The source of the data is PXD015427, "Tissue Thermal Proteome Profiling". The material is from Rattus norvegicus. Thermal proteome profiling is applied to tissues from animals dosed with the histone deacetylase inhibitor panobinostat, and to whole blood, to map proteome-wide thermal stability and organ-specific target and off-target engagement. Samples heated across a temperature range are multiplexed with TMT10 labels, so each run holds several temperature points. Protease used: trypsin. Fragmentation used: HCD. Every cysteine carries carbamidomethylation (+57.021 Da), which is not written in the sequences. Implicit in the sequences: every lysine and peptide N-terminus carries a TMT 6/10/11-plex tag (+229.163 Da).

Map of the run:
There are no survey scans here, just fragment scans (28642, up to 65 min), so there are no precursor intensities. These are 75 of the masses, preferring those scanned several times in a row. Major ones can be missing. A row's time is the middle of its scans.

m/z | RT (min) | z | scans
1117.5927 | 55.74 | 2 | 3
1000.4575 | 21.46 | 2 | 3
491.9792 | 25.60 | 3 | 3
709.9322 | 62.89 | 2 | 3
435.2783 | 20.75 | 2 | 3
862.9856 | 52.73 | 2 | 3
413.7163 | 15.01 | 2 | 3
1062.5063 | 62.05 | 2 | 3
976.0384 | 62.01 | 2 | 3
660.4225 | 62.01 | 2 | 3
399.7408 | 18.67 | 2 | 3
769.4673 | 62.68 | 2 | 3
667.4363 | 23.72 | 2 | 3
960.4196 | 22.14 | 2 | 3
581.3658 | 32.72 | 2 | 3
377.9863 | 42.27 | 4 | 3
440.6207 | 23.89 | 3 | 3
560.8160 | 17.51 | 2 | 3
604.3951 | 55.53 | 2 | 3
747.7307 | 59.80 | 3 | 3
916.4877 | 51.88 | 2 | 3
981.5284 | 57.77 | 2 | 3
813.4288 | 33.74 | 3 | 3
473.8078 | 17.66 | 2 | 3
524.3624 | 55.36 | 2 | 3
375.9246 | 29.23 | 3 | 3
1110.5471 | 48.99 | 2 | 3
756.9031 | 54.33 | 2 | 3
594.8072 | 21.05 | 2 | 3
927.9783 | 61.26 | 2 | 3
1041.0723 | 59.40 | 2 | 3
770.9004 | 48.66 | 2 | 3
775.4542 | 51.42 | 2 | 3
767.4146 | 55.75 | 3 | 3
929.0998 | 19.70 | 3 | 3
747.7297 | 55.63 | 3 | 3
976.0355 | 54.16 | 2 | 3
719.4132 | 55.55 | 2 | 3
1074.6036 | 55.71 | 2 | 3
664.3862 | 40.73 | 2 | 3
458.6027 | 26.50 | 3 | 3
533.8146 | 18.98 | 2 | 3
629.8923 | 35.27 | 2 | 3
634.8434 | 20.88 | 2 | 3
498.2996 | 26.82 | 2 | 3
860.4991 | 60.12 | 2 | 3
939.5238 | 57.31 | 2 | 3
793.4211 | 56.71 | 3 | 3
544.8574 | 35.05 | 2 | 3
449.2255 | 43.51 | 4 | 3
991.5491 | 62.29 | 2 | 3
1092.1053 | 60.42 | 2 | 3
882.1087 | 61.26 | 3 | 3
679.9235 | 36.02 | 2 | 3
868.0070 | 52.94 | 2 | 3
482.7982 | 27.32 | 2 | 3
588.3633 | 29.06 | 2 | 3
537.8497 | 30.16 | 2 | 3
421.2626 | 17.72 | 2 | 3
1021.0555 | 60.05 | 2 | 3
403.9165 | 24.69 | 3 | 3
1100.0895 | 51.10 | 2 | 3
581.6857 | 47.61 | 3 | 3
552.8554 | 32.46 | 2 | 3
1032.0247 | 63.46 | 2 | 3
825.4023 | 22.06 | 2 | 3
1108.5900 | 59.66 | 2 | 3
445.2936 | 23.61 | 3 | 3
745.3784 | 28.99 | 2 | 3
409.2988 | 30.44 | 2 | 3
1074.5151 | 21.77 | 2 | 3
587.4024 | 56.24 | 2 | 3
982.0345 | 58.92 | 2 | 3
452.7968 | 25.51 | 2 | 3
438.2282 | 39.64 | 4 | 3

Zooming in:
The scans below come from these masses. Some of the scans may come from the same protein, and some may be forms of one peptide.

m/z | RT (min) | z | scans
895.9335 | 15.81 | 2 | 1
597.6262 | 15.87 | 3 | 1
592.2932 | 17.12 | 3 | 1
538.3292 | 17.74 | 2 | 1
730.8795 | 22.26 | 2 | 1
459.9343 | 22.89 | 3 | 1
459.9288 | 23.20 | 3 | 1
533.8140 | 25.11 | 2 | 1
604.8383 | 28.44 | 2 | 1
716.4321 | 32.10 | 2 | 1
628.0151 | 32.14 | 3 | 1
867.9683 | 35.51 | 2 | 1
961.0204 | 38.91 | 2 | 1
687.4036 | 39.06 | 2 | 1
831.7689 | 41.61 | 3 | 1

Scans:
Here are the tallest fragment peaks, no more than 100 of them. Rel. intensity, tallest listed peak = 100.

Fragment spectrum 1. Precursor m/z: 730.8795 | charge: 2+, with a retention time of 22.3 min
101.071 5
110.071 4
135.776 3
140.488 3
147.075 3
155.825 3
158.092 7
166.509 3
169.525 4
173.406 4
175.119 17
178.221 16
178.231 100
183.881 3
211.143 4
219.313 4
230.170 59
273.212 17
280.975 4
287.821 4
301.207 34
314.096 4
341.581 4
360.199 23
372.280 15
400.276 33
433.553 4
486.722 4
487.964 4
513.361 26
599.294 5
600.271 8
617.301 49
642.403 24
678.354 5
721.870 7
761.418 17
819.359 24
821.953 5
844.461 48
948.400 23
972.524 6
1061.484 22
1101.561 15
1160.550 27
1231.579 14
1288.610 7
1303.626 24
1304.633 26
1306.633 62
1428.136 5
Leading candidate: AVIESDQEQGR
Posterior probability: 0.99
Protein: Secernin-1 (Scrn1, Q6AY84)
Fragment assignments: 230.170 = tag ion | 617.301 = y5 | 844.461 = b6 | 301.207 = b1 | 400.276 = b2 | 1160.550 = y10 | 513.361 = b3 | 642.403 = b4 | 819.359 = y7 | 360.199 = y3 | 948.400 = y8 | 1061.484 = y9 | 175.119 = y1 | 273.212 = a1 | 1101.561 = b8 | 372.280 = a2 | 600.271 = y5-NH3 | 721.870 = p-H2O^2+ | 158.092 = y1-NH3 | 972.524 = b7 | 101.071 = imm Q | 599.294 = y5-H2O

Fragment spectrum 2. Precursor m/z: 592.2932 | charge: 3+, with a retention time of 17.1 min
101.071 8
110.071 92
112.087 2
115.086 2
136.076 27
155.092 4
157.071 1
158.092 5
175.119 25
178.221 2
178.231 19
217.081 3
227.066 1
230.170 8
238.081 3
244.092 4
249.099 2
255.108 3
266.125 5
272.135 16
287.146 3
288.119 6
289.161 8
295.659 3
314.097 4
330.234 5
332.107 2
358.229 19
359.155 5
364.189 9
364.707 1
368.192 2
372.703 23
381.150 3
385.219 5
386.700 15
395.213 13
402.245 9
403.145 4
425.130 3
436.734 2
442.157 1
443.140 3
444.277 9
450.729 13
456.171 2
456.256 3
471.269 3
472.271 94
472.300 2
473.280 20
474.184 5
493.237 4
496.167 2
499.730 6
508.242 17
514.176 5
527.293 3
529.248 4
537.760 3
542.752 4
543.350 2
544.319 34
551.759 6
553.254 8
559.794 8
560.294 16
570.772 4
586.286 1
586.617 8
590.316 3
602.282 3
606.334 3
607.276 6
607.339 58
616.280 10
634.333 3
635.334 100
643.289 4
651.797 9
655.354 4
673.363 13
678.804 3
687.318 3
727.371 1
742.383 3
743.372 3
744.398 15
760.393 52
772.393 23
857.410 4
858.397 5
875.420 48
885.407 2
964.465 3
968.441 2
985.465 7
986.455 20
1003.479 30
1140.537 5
Leading candidate: QNYHQDSEAAINR
Posterior probability: 0.99
Protein: Ferritin heavy chain (Fth1, P19132)
Fragment assignments: 635.334 = b3 | 472.271 = b2 | 110.071 = imm H | 607.339 = a3 | 760.393 = y7 | 875.420 = y8 | 544.319 = y5 | 1003.479 = y9 | 136.076 = imm Y | 175.119 = y1 | 772.393 = b4 | 986.455 = y9-NH3 | 473.280 = y4 | 358.229 = b1 | 508.242 = b6^2+ | 272.135 = y2-NH3 | 386.700 = b4^2+ | 744.398 = a4 | 673.363 = y6 | 450.729 = b5^2+ | 616.280 = b8^2+ | 402.245 = y3 | 444.277 = a2 | 651.797 = b9^2+ | 101.071 = imm Q | 289.161 = y2 | 230.170 = tag ion | 586.617 = p-NH3^3+ | 985.465 = y9-H2O | 499.730 = b6-NH3^2+ | 551.759 = b7^2+ | 288.119 = internal SEA | 607.276 = b8-H2O^2+ | 1140.537 = y10 | 385.219 = y3-NH3 | 858.397 = y8-NH3 | 266.125 = internal HQ | 330.234 = a1 | 158.092 = y1-NH3 | 359.155 = internal SEAA | 643.289 = b9-NH3^2+ | 403.145 = internal DSEA | 655.354 = y6-H2O | 542.752 = b7-H2O^2+ | 244.092 = internal QD | 857.410 = y8-H2O | 570.772 = y10^2+ | 493.237 = y9-H2O^2+ | 314.097 = internal DSE-H2O | 217.081 = internal SE | 678.804 = b10-NH3^2+ | 527.293 = y5-NH3 | 742.383 = y7-H2O | 381.150 = internal HQD | 687.318 = b10^2+ | 456.256 = y4-NH3 | 743.372 = y7-NH3 | 112.087 = imm R-NH3 | 332.107 = internal DSE | 586.286 = p-H2O^3+

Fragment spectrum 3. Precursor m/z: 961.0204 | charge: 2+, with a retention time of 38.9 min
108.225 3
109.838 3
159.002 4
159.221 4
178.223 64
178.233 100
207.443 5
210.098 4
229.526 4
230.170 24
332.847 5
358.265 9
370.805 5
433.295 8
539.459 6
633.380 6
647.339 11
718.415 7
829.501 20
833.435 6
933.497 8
Leading candidate: GVTCVSQMPVAEGK
Posterior probability: 0.90
Protein: Mediator of RNA polymerase II transcription subunit 20 (Med20, Q5XIE9)
Fragment assignments: 230.170 = tag ion | 829.501 = y6 | 647.339 = b4 | 358.265 = a2 | 433.295 = y2 | 633.380 = y4 | 833.435 = b6

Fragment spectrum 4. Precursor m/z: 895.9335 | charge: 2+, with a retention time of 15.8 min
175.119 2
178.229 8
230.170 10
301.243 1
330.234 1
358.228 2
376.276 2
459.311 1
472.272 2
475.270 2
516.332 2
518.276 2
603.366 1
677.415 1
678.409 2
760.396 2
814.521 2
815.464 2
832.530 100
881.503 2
Leading candidate: QNYH[Oxidation]QDSEAAINR
Posterior probability: 0.35
Protein: Ferritin heavy chain (Fth1, P19132), if the peptide is right
Fragment assignments: 230.170 = tag ion | 760.396 = y7 | 358.228 = b1 | 175.119 = y1 | 472.272 = b2 | 330.234 = a1

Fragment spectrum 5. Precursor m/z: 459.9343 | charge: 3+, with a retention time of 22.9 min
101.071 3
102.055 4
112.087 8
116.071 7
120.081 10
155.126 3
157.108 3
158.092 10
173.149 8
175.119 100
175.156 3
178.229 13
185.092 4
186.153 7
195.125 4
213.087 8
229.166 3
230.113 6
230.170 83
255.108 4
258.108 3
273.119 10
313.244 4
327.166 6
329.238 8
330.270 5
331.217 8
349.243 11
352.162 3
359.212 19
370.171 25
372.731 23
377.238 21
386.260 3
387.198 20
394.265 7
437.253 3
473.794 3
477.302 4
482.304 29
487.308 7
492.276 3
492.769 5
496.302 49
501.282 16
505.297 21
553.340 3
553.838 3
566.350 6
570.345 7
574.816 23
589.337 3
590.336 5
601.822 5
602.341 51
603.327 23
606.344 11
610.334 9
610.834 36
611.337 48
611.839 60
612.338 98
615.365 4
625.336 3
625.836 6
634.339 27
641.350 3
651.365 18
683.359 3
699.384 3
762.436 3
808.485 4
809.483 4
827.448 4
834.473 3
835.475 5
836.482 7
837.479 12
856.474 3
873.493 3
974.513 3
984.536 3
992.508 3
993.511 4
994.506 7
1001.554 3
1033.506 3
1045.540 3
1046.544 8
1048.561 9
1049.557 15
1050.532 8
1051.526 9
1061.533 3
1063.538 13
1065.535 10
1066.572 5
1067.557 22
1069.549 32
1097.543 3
Leading candidate: FQEKPDR
Posterior probability: 0.98
Protein: Secernin-1 (Scrn1, Q6AY84)
Fragment assignments: 175.119 = y1 | 230.170 = tag ion | 602.341 = b6^2+ | 496.302 = b4^2+ | 634.339 = b3 | 370.171 = y3-NH3 | 372.731 = y4^2+ | 505.297 = b2 | 377.238 = b1 | 387.198 = y3 | 501.282 = y6^2+ | 606.344 = a3 | 349.243 = a1 | 158.092 = y1-NH3 | 120.081 = imm F | 273.119 = y2-NH3 | 112.087 = imm R-NH3 | 570.345 = internal KPD | 492.769 = y6-NH3^2+ | 477.302 = a2 | 102.055 = imm E | 615.365 = internal QEK | 984.536 = y6-NH3 | 437.253 = y5^2+ | 1001.554 = y6 | 157.108 = y1-H2O | 699.384 = internal EKPD | 856.474 = y5-NH3 | 101.071 = imm Q | 873.493 = y5 | 492.276 = y6-H2O^2+

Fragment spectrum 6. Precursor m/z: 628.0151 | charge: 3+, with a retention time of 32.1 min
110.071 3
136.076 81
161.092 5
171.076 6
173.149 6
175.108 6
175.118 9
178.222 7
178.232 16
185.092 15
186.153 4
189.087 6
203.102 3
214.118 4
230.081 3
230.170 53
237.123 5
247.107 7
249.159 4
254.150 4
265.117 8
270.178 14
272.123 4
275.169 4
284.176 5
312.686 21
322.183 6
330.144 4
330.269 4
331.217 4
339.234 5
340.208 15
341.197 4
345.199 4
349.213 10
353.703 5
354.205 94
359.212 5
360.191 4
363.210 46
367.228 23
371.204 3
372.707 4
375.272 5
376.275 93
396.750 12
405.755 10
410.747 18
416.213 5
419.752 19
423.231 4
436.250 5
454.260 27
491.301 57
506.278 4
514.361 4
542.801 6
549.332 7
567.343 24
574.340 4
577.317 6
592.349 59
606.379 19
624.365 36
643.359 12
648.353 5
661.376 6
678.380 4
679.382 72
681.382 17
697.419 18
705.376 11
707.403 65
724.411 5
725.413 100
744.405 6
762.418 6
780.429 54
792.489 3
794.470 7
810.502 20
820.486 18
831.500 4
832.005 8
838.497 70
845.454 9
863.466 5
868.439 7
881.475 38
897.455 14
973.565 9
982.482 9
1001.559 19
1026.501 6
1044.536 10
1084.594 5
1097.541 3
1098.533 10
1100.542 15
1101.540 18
Leading candidate: HSLGTLYTTSTDK
Posterior probability: 0.99
Protein: F-box/WD repeat-containing protein 9 (Fbxw9, A6IY33)
Fragment assignments: 725.413 = b5 | 354.205 = b5-H2O^2+ | 376.275 = y1 | 136.076 = imm Y | 679.382 = y4 | 838.497 = b6 | 707.403 = b5-H2O | 592.349 = y3 | 491.301 = y2 | 780.429 = y5 | 230.170 = tag ion | 363.210 = b5^2+ | 881.475 = y6 | 624.365 = b4 | 454.260 = b2 | 567.343 = b3 | 367.228 = b1 | 312.686 = b4^2+ | 810.502 = a6 | 419.752 = b6^2+ | 1001.559 = b7 | 697.419 = a5 | 820.486 = b6-H2O | 410.747 = b6-H2O^2+ | 185.092 = internal TT-H2O | 1044.536 = y7 | 973.565 = a7 | 265.117 = internal YT | 549.332 = b3-H2O | 247.107 = internal YT-H2O | 762.418 = y5-H2O | 661.376 = y4-H2O | 175.108 = internal TT-CO | 542.801 = b8-H2O^2+ | 171.076 = internal TS-H2O | 189.087 = internal TS | 339.234 = a1 | 237.123 = internal YT-CO | 1084.594 = b8-H2O | 161.092 = internal TS-CO | 284.176 = b3^2+ | 436.250 = b2-H2O | 863.466 = y6-H2O | 275.169 = b3-H2O^2+ | 574.340 = y3-H2O | 203.102 = internal TT | 110.071 = imm H

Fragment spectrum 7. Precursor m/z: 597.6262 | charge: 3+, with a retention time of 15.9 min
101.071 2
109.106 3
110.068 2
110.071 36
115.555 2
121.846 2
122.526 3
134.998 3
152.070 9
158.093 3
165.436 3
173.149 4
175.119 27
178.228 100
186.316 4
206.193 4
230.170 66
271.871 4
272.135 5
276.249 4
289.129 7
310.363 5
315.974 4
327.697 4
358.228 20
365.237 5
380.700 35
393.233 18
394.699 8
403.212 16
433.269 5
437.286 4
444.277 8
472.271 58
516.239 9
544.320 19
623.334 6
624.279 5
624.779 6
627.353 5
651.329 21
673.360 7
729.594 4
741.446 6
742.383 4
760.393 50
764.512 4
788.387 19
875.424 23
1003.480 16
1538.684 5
Leading candidate: none found

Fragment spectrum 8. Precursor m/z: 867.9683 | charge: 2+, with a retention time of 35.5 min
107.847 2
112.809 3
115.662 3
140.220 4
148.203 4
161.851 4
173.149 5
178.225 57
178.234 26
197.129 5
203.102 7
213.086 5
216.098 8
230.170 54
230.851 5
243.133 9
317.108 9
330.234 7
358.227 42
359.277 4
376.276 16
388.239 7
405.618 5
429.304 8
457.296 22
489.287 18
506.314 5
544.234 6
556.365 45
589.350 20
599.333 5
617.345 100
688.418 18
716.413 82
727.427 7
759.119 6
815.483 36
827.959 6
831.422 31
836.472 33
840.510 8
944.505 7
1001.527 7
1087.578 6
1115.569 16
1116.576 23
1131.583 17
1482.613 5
Leading candidate: QVVCDLGNPM[Oxidation]K
Posterior probability: 0.99
Protein: Integrin subunit alpha V (Itgav, F1LZX9)
Fragment assignments: 230.170 = tag ion | 556.365 = b3 | 358.227 = b1 | 831.422 = b5 | 457.296 = b2 | 1115.569 = b8 | 376.276 = y1 | 840.510 = y6-CH4SO | 429.304 = a2 | 944.505 = b6 | 1001.527 = b7 | 330.234 = a1 | 727.427 = y5-CH4SO | 1087.578 = a8
Probable second peptide in the scan: SATQVVSNDENTEL/2 at m/z 868.43, with 388.239 = b2 | 489.287 = b3 | 617.345 = b4 | 716.413 = b5 | 815.483 = b6 | 1131.583 = b9

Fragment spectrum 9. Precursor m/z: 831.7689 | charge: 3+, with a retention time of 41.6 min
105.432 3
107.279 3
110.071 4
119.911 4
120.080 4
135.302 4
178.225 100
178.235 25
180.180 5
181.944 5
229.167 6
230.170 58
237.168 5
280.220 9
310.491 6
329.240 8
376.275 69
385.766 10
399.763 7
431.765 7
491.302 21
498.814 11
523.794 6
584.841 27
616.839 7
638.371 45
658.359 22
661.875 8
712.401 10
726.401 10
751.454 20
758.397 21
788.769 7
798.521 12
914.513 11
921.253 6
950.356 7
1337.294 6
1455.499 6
Leading candidate: KM[Oxidation]GAPESGM[Oxidation]AEYLFDK
Posterior probability: 0.90
Protein: Ferritin heavy chain (Fth1, P19132)
Fragment assignments: 376.275 = y1 | 230.170 = tag ion | 638.371 = y3 | 491.302 = y2 | 751.454 = y4 | 798.521 = b4-CH4SO | 914.513 = y5 | 431.765 = b4^2+ | 616.839 = b8^2+ | 120.080 = imm F

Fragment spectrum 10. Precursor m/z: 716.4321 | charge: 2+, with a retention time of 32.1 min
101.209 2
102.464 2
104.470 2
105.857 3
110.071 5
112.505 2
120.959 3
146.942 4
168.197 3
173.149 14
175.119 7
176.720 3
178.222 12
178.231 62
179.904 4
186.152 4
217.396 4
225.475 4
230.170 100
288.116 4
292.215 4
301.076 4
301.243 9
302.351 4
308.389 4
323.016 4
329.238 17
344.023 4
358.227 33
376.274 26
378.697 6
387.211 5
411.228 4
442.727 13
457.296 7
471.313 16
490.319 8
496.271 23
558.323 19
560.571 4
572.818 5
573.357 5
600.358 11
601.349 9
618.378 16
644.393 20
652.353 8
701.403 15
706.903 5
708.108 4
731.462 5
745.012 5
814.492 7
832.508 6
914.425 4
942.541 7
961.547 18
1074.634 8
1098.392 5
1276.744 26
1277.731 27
Leading candidate: QIETLQNK
Posterior probability: 0.99
Protein: FRY like transcription coactivator (Fryl, D3ZQY4)
Fragment assignments: 230.170 = tag ion | 358.227 = b1 | 376.274 = y1 | 961.547 = y6 | 618.378 = y3 | 471.313 = b2 | 701.403 = b4 | 600.358 = b3 | 601.349 = y3-NH3 | 490.319 = y2 | 1074.634 = y7 | 942.541 = b6 | 814.492 = b5 | 832.508 = y5 | 731.462 = y4

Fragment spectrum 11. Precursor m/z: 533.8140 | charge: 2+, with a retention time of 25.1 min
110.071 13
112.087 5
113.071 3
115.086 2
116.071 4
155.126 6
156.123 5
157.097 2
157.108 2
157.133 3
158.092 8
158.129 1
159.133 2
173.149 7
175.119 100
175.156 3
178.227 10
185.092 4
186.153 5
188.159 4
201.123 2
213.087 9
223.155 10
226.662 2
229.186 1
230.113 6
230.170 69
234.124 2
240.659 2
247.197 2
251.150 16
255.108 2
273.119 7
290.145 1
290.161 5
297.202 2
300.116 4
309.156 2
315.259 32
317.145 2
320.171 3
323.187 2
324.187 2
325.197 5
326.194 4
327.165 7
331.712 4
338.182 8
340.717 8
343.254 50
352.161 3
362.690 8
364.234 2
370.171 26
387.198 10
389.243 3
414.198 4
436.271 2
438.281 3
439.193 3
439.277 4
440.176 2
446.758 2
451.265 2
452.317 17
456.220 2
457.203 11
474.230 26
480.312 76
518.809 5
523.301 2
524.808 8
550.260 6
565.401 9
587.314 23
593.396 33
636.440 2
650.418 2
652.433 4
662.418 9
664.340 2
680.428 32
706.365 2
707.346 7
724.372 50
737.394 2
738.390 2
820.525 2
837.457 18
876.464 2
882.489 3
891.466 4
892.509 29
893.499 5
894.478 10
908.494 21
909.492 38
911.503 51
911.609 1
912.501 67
Leading candidate: LHISPDR
Posterior probability: 0.99
Protein: Macrophage migration inhibitory factor (Mif, P30904)
Fragment assignments: 175.119 = y1 | 480.312 = b2 | 230.170 = tag ion | 343.254 = b1 | 724.372 = y6 | 593.396 = b3 | 680.428 = b4 | 315.259 = a1 | 892.509 = b6 | 474.230 = y4 | 370.171 = y3-NH3 | 587.314 = y5 | 452.317 = a2 | 251.150 = internal HI | 110.071 = imm H | 457.203 = y4-NH3 | 387.198 = y3 | 223.155 = internal HI-CO | 213.087 = internal PD | 565.401 = a3 | 662.418 = b4-H2O | 362.690 = y6^2+ | 340.717 = b4^2+ | 338.182 = internal HIS | 158.092 = y1-NH3 | 524.808 = p-H2O^2+ | 707.346 = y6-NH3 | 273.119 = y2-NH3 | 112.087 = imm R-NH3 | 652.433 = a4 | 300.116 = internal SPD | 185.092 = internal SP | 331.712 = b4-H2O^2+ | 389.243 = b5^2+ | 320.171 = internal HIS-H2O | 456.220 = y4-H2O | 157.108 = y1-H2O | 706.365 = y6-H2O | 201.123 = internal IS | 446.758 = b6^2+ | 157.097 = internal SP-CO | 290.145 = y2

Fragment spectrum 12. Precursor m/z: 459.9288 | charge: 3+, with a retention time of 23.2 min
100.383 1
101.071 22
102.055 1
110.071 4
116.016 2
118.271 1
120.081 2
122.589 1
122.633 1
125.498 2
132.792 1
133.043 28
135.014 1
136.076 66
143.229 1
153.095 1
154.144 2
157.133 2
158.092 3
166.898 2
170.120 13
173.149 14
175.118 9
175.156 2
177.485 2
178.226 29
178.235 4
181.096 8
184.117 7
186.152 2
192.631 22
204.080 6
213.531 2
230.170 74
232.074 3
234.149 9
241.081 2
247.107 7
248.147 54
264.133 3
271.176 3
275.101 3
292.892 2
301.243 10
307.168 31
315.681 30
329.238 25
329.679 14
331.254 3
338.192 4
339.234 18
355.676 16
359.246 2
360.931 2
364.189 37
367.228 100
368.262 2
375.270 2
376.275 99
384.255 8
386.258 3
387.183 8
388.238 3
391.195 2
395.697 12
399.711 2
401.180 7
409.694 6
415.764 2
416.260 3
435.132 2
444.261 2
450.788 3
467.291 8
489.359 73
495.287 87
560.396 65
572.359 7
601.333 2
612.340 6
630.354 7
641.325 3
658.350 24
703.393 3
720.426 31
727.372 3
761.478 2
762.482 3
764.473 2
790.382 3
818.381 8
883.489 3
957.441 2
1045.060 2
Leading candidate: HQYCALK
Posterior probability: 0.99
Protein: FRY like transcription coactivator (Fryl, D3ZQY4)
Fragment assignments: 367.228 = b1 | 376.275 = y1 | 495.287 = b2 | 230.170 = tag ion | 489.359 = y2 | 136.076 = imm Y | 560.396 = y3 | 248.147 = b2^2+ | 720.426 = y4 | 133.043 = imm C(cam) | 658.350 = b3 | 101.071 = imm Q | 339.234 = a1 | 329.679 = b3^2+ | 818.381 = b4 | 467.291 = a2 | 630.354 = a3 | 184.117 = b1^2+ | 401.180 = b4-NH3^2+ | 409.694 = b4^2+ | 204.080 = internal CA-CO | 110.071 = imm H | 883.489 = y5 | 232.074 = internal CA | 790.382 = a4 | 703.393 = y4-NH3 | 641.325 = b3-NH3 | 359.246 = y1-NH3

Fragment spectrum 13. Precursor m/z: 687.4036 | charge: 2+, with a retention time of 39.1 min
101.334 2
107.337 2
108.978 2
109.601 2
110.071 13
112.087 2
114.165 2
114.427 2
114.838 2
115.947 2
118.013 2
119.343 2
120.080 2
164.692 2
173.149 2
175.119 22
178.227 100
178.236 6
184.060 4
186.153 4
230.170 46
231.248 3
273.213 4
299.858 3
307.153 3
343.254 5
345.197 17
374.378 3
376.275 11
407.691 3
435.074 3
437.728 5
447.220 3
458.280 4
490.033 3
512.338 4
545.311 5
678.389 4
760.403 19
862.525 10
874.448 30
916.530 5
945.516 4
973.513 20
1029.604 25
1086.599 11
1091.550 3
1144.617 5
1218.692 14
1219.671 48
Leading candidate: DLSSQNVLIR
Posterior probability: 0.95
Protein: Anti-Muellerian hormone type-2 receptor (Amhr2, Q62893)
Fragment assignments: 230.170 = tag ion | 874.448 = b6 | 1029.604 = y9 | 175.119 = y1 | 973.513 = b7 | 760.403 = b5 | 345.197 = b1 | 1086.599 = b8 | 545.311 = b3 | 458.280 = b2 | 945.516 = a7 | 678.389 = p-H2O^2+ | 112.087 = imm R-NH3

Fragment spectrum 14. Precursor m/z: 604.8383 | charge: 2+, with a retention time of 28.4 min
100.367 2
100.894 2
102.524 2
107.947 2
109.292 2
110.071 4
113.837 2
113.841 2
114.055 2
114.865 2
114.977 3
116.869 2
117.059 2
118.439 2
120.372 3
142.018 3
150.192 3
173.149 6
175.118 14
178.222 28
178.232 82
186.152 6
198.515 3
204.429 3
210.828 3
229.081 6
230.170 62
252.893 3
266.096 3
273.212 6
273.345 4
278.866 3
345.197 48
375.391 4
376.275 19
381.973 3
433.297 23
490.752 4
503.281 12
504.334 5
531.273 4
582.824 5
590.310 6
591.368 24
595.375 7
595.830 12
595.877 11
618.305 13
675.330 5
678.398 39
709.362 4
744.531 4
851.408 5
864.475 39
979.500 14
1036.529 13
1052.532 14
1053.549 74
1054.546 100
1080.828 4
Leading candidate: DWSGTGK
Posterior probability: 0.99
Protein: Carnosine N-methyltransferase (Carnmt1, Q5BJZ6)
Fragment assignments: 230.170 = tag ion | 345.197 = b1 | 864.475 = y6 | 678.398 = y5 | 591.368 = y4 | 433.297 = y2 | 376.275 = y1 | 618.305 = b3 | 595.830 = p-H2O^2+ | 503.281 = a2 | 590.310 = a3 | 675.330 = b4 | 531.273 = b2

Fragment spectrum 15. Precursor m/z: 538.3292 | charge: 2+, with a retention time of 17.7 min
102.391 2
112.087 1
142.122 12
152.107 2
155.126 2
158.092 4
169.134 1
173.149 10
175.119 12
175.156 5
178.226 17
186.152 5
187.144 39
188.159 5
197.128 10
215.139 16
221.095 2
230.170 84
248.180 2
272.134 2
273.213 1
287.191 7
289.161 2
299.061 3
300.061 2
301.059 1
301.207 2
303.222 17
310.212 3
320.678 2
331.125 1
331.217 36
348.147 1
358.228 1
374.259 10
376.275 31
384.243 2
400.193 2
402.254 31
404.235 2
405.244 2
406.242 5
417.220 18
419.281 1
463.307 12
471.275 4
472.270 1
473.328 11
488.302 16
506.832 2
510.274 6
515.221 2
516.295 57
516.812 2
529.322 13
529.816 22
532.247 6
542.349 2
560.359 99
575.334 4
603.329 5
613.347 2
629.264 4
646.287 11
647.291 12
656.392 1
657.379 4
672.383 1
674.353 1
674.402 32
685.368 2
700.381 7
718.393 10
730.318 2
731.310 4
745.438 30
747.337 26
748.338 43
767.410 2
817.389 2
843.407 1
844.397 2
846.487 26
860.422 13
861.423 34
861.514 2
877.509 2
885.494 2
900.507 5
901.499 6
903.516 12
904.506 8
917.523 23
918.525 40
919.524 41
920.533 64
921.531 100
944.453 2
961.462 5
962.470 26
Leading candidate: AGASPSK
Posterior probability: 0.25
Protein: Zinc finger CCCH type containing 3 (Zc3h3, A0A8I6GIY9), if the peptide is right
Fragment assignments: 560.359 = y3 | 230.170 = tag ion | 516.295 = b4 | 376.275 = y1 | 529.816 = p-NH3^2+ | 488.302 = a4 | 529.322 = p-H2O^2+ | 463.307 = y2 | 700.381 = b6 | 542.349 = y3-H2O | 301.207 = b1 | 613.347 = b5 | 358.228 = b2 | 273.213 = a1 | 672.383 = a6

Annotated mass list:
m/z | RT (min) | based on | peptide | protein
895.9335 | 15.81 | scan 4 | QNYH[Oxidation]QDSEAAINR (only a guess) | Fth1, if the peptide is right
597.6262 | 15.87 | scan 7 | unknown | -
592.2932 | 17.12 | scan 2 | QNYHQDSEAAINR | Fth1
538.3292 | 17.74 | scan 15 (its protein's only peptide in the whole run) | AGASPSK (only a guess) | Zc3h3, if the peptide is right (rests on one peptide)
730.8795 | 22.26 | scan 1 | AVIESDQEQGR | Scrn1
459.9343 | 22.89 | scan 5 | FQEKPDR | Scrn1
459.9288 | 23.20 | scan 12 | HQYCALK | Fryl
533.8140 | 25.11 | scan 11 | LHISPDR | Mif
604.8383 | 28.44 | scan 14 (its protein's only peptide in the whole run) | DWSGTGK | Carnmt1 (rests on one peptide)
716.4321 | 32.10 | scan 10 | QIETLQNK | Fryl
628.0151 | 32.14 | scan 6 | HSLGTLYTTSTDK | Fbxw9
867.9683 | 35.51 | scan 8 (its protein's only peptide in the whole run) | QVVCDLGNPM[Oxidation]K | Itgav (rests on one peptide)
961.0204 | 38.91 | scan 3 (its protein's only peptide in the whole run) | GVTCVSQMPVAEGK | Med20 (rests on one peptide)
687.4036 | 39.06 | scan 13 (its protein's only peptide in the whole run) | DLSSQNVLIR | Amhr2 (rests on one peptide)
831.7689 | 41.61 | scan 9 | KM[Oxidation]GAPESGM[Oxidation]AEYLFDK | Fth1

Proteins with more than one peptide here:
- Scans 1 and 5: 2 peptides of Secernin-1 (Scrn1, Q6AY84). These scans cover residues 337-343 and 356-366 of its 414 residues.
- Scans 2 and 9: 2 peptides of Ferritin heavy chain (Fth1, P19132). These scans cover residues 11-23 and 158-173 of its 182 residues. Scan 4 may belong here too.
- Scans 10 and 12: 2 peptides of FRY like transcription coactivator (Fryl, D3ZQY4). These scans cover residues 453-460 and 1217-1223 of its 3118 residues.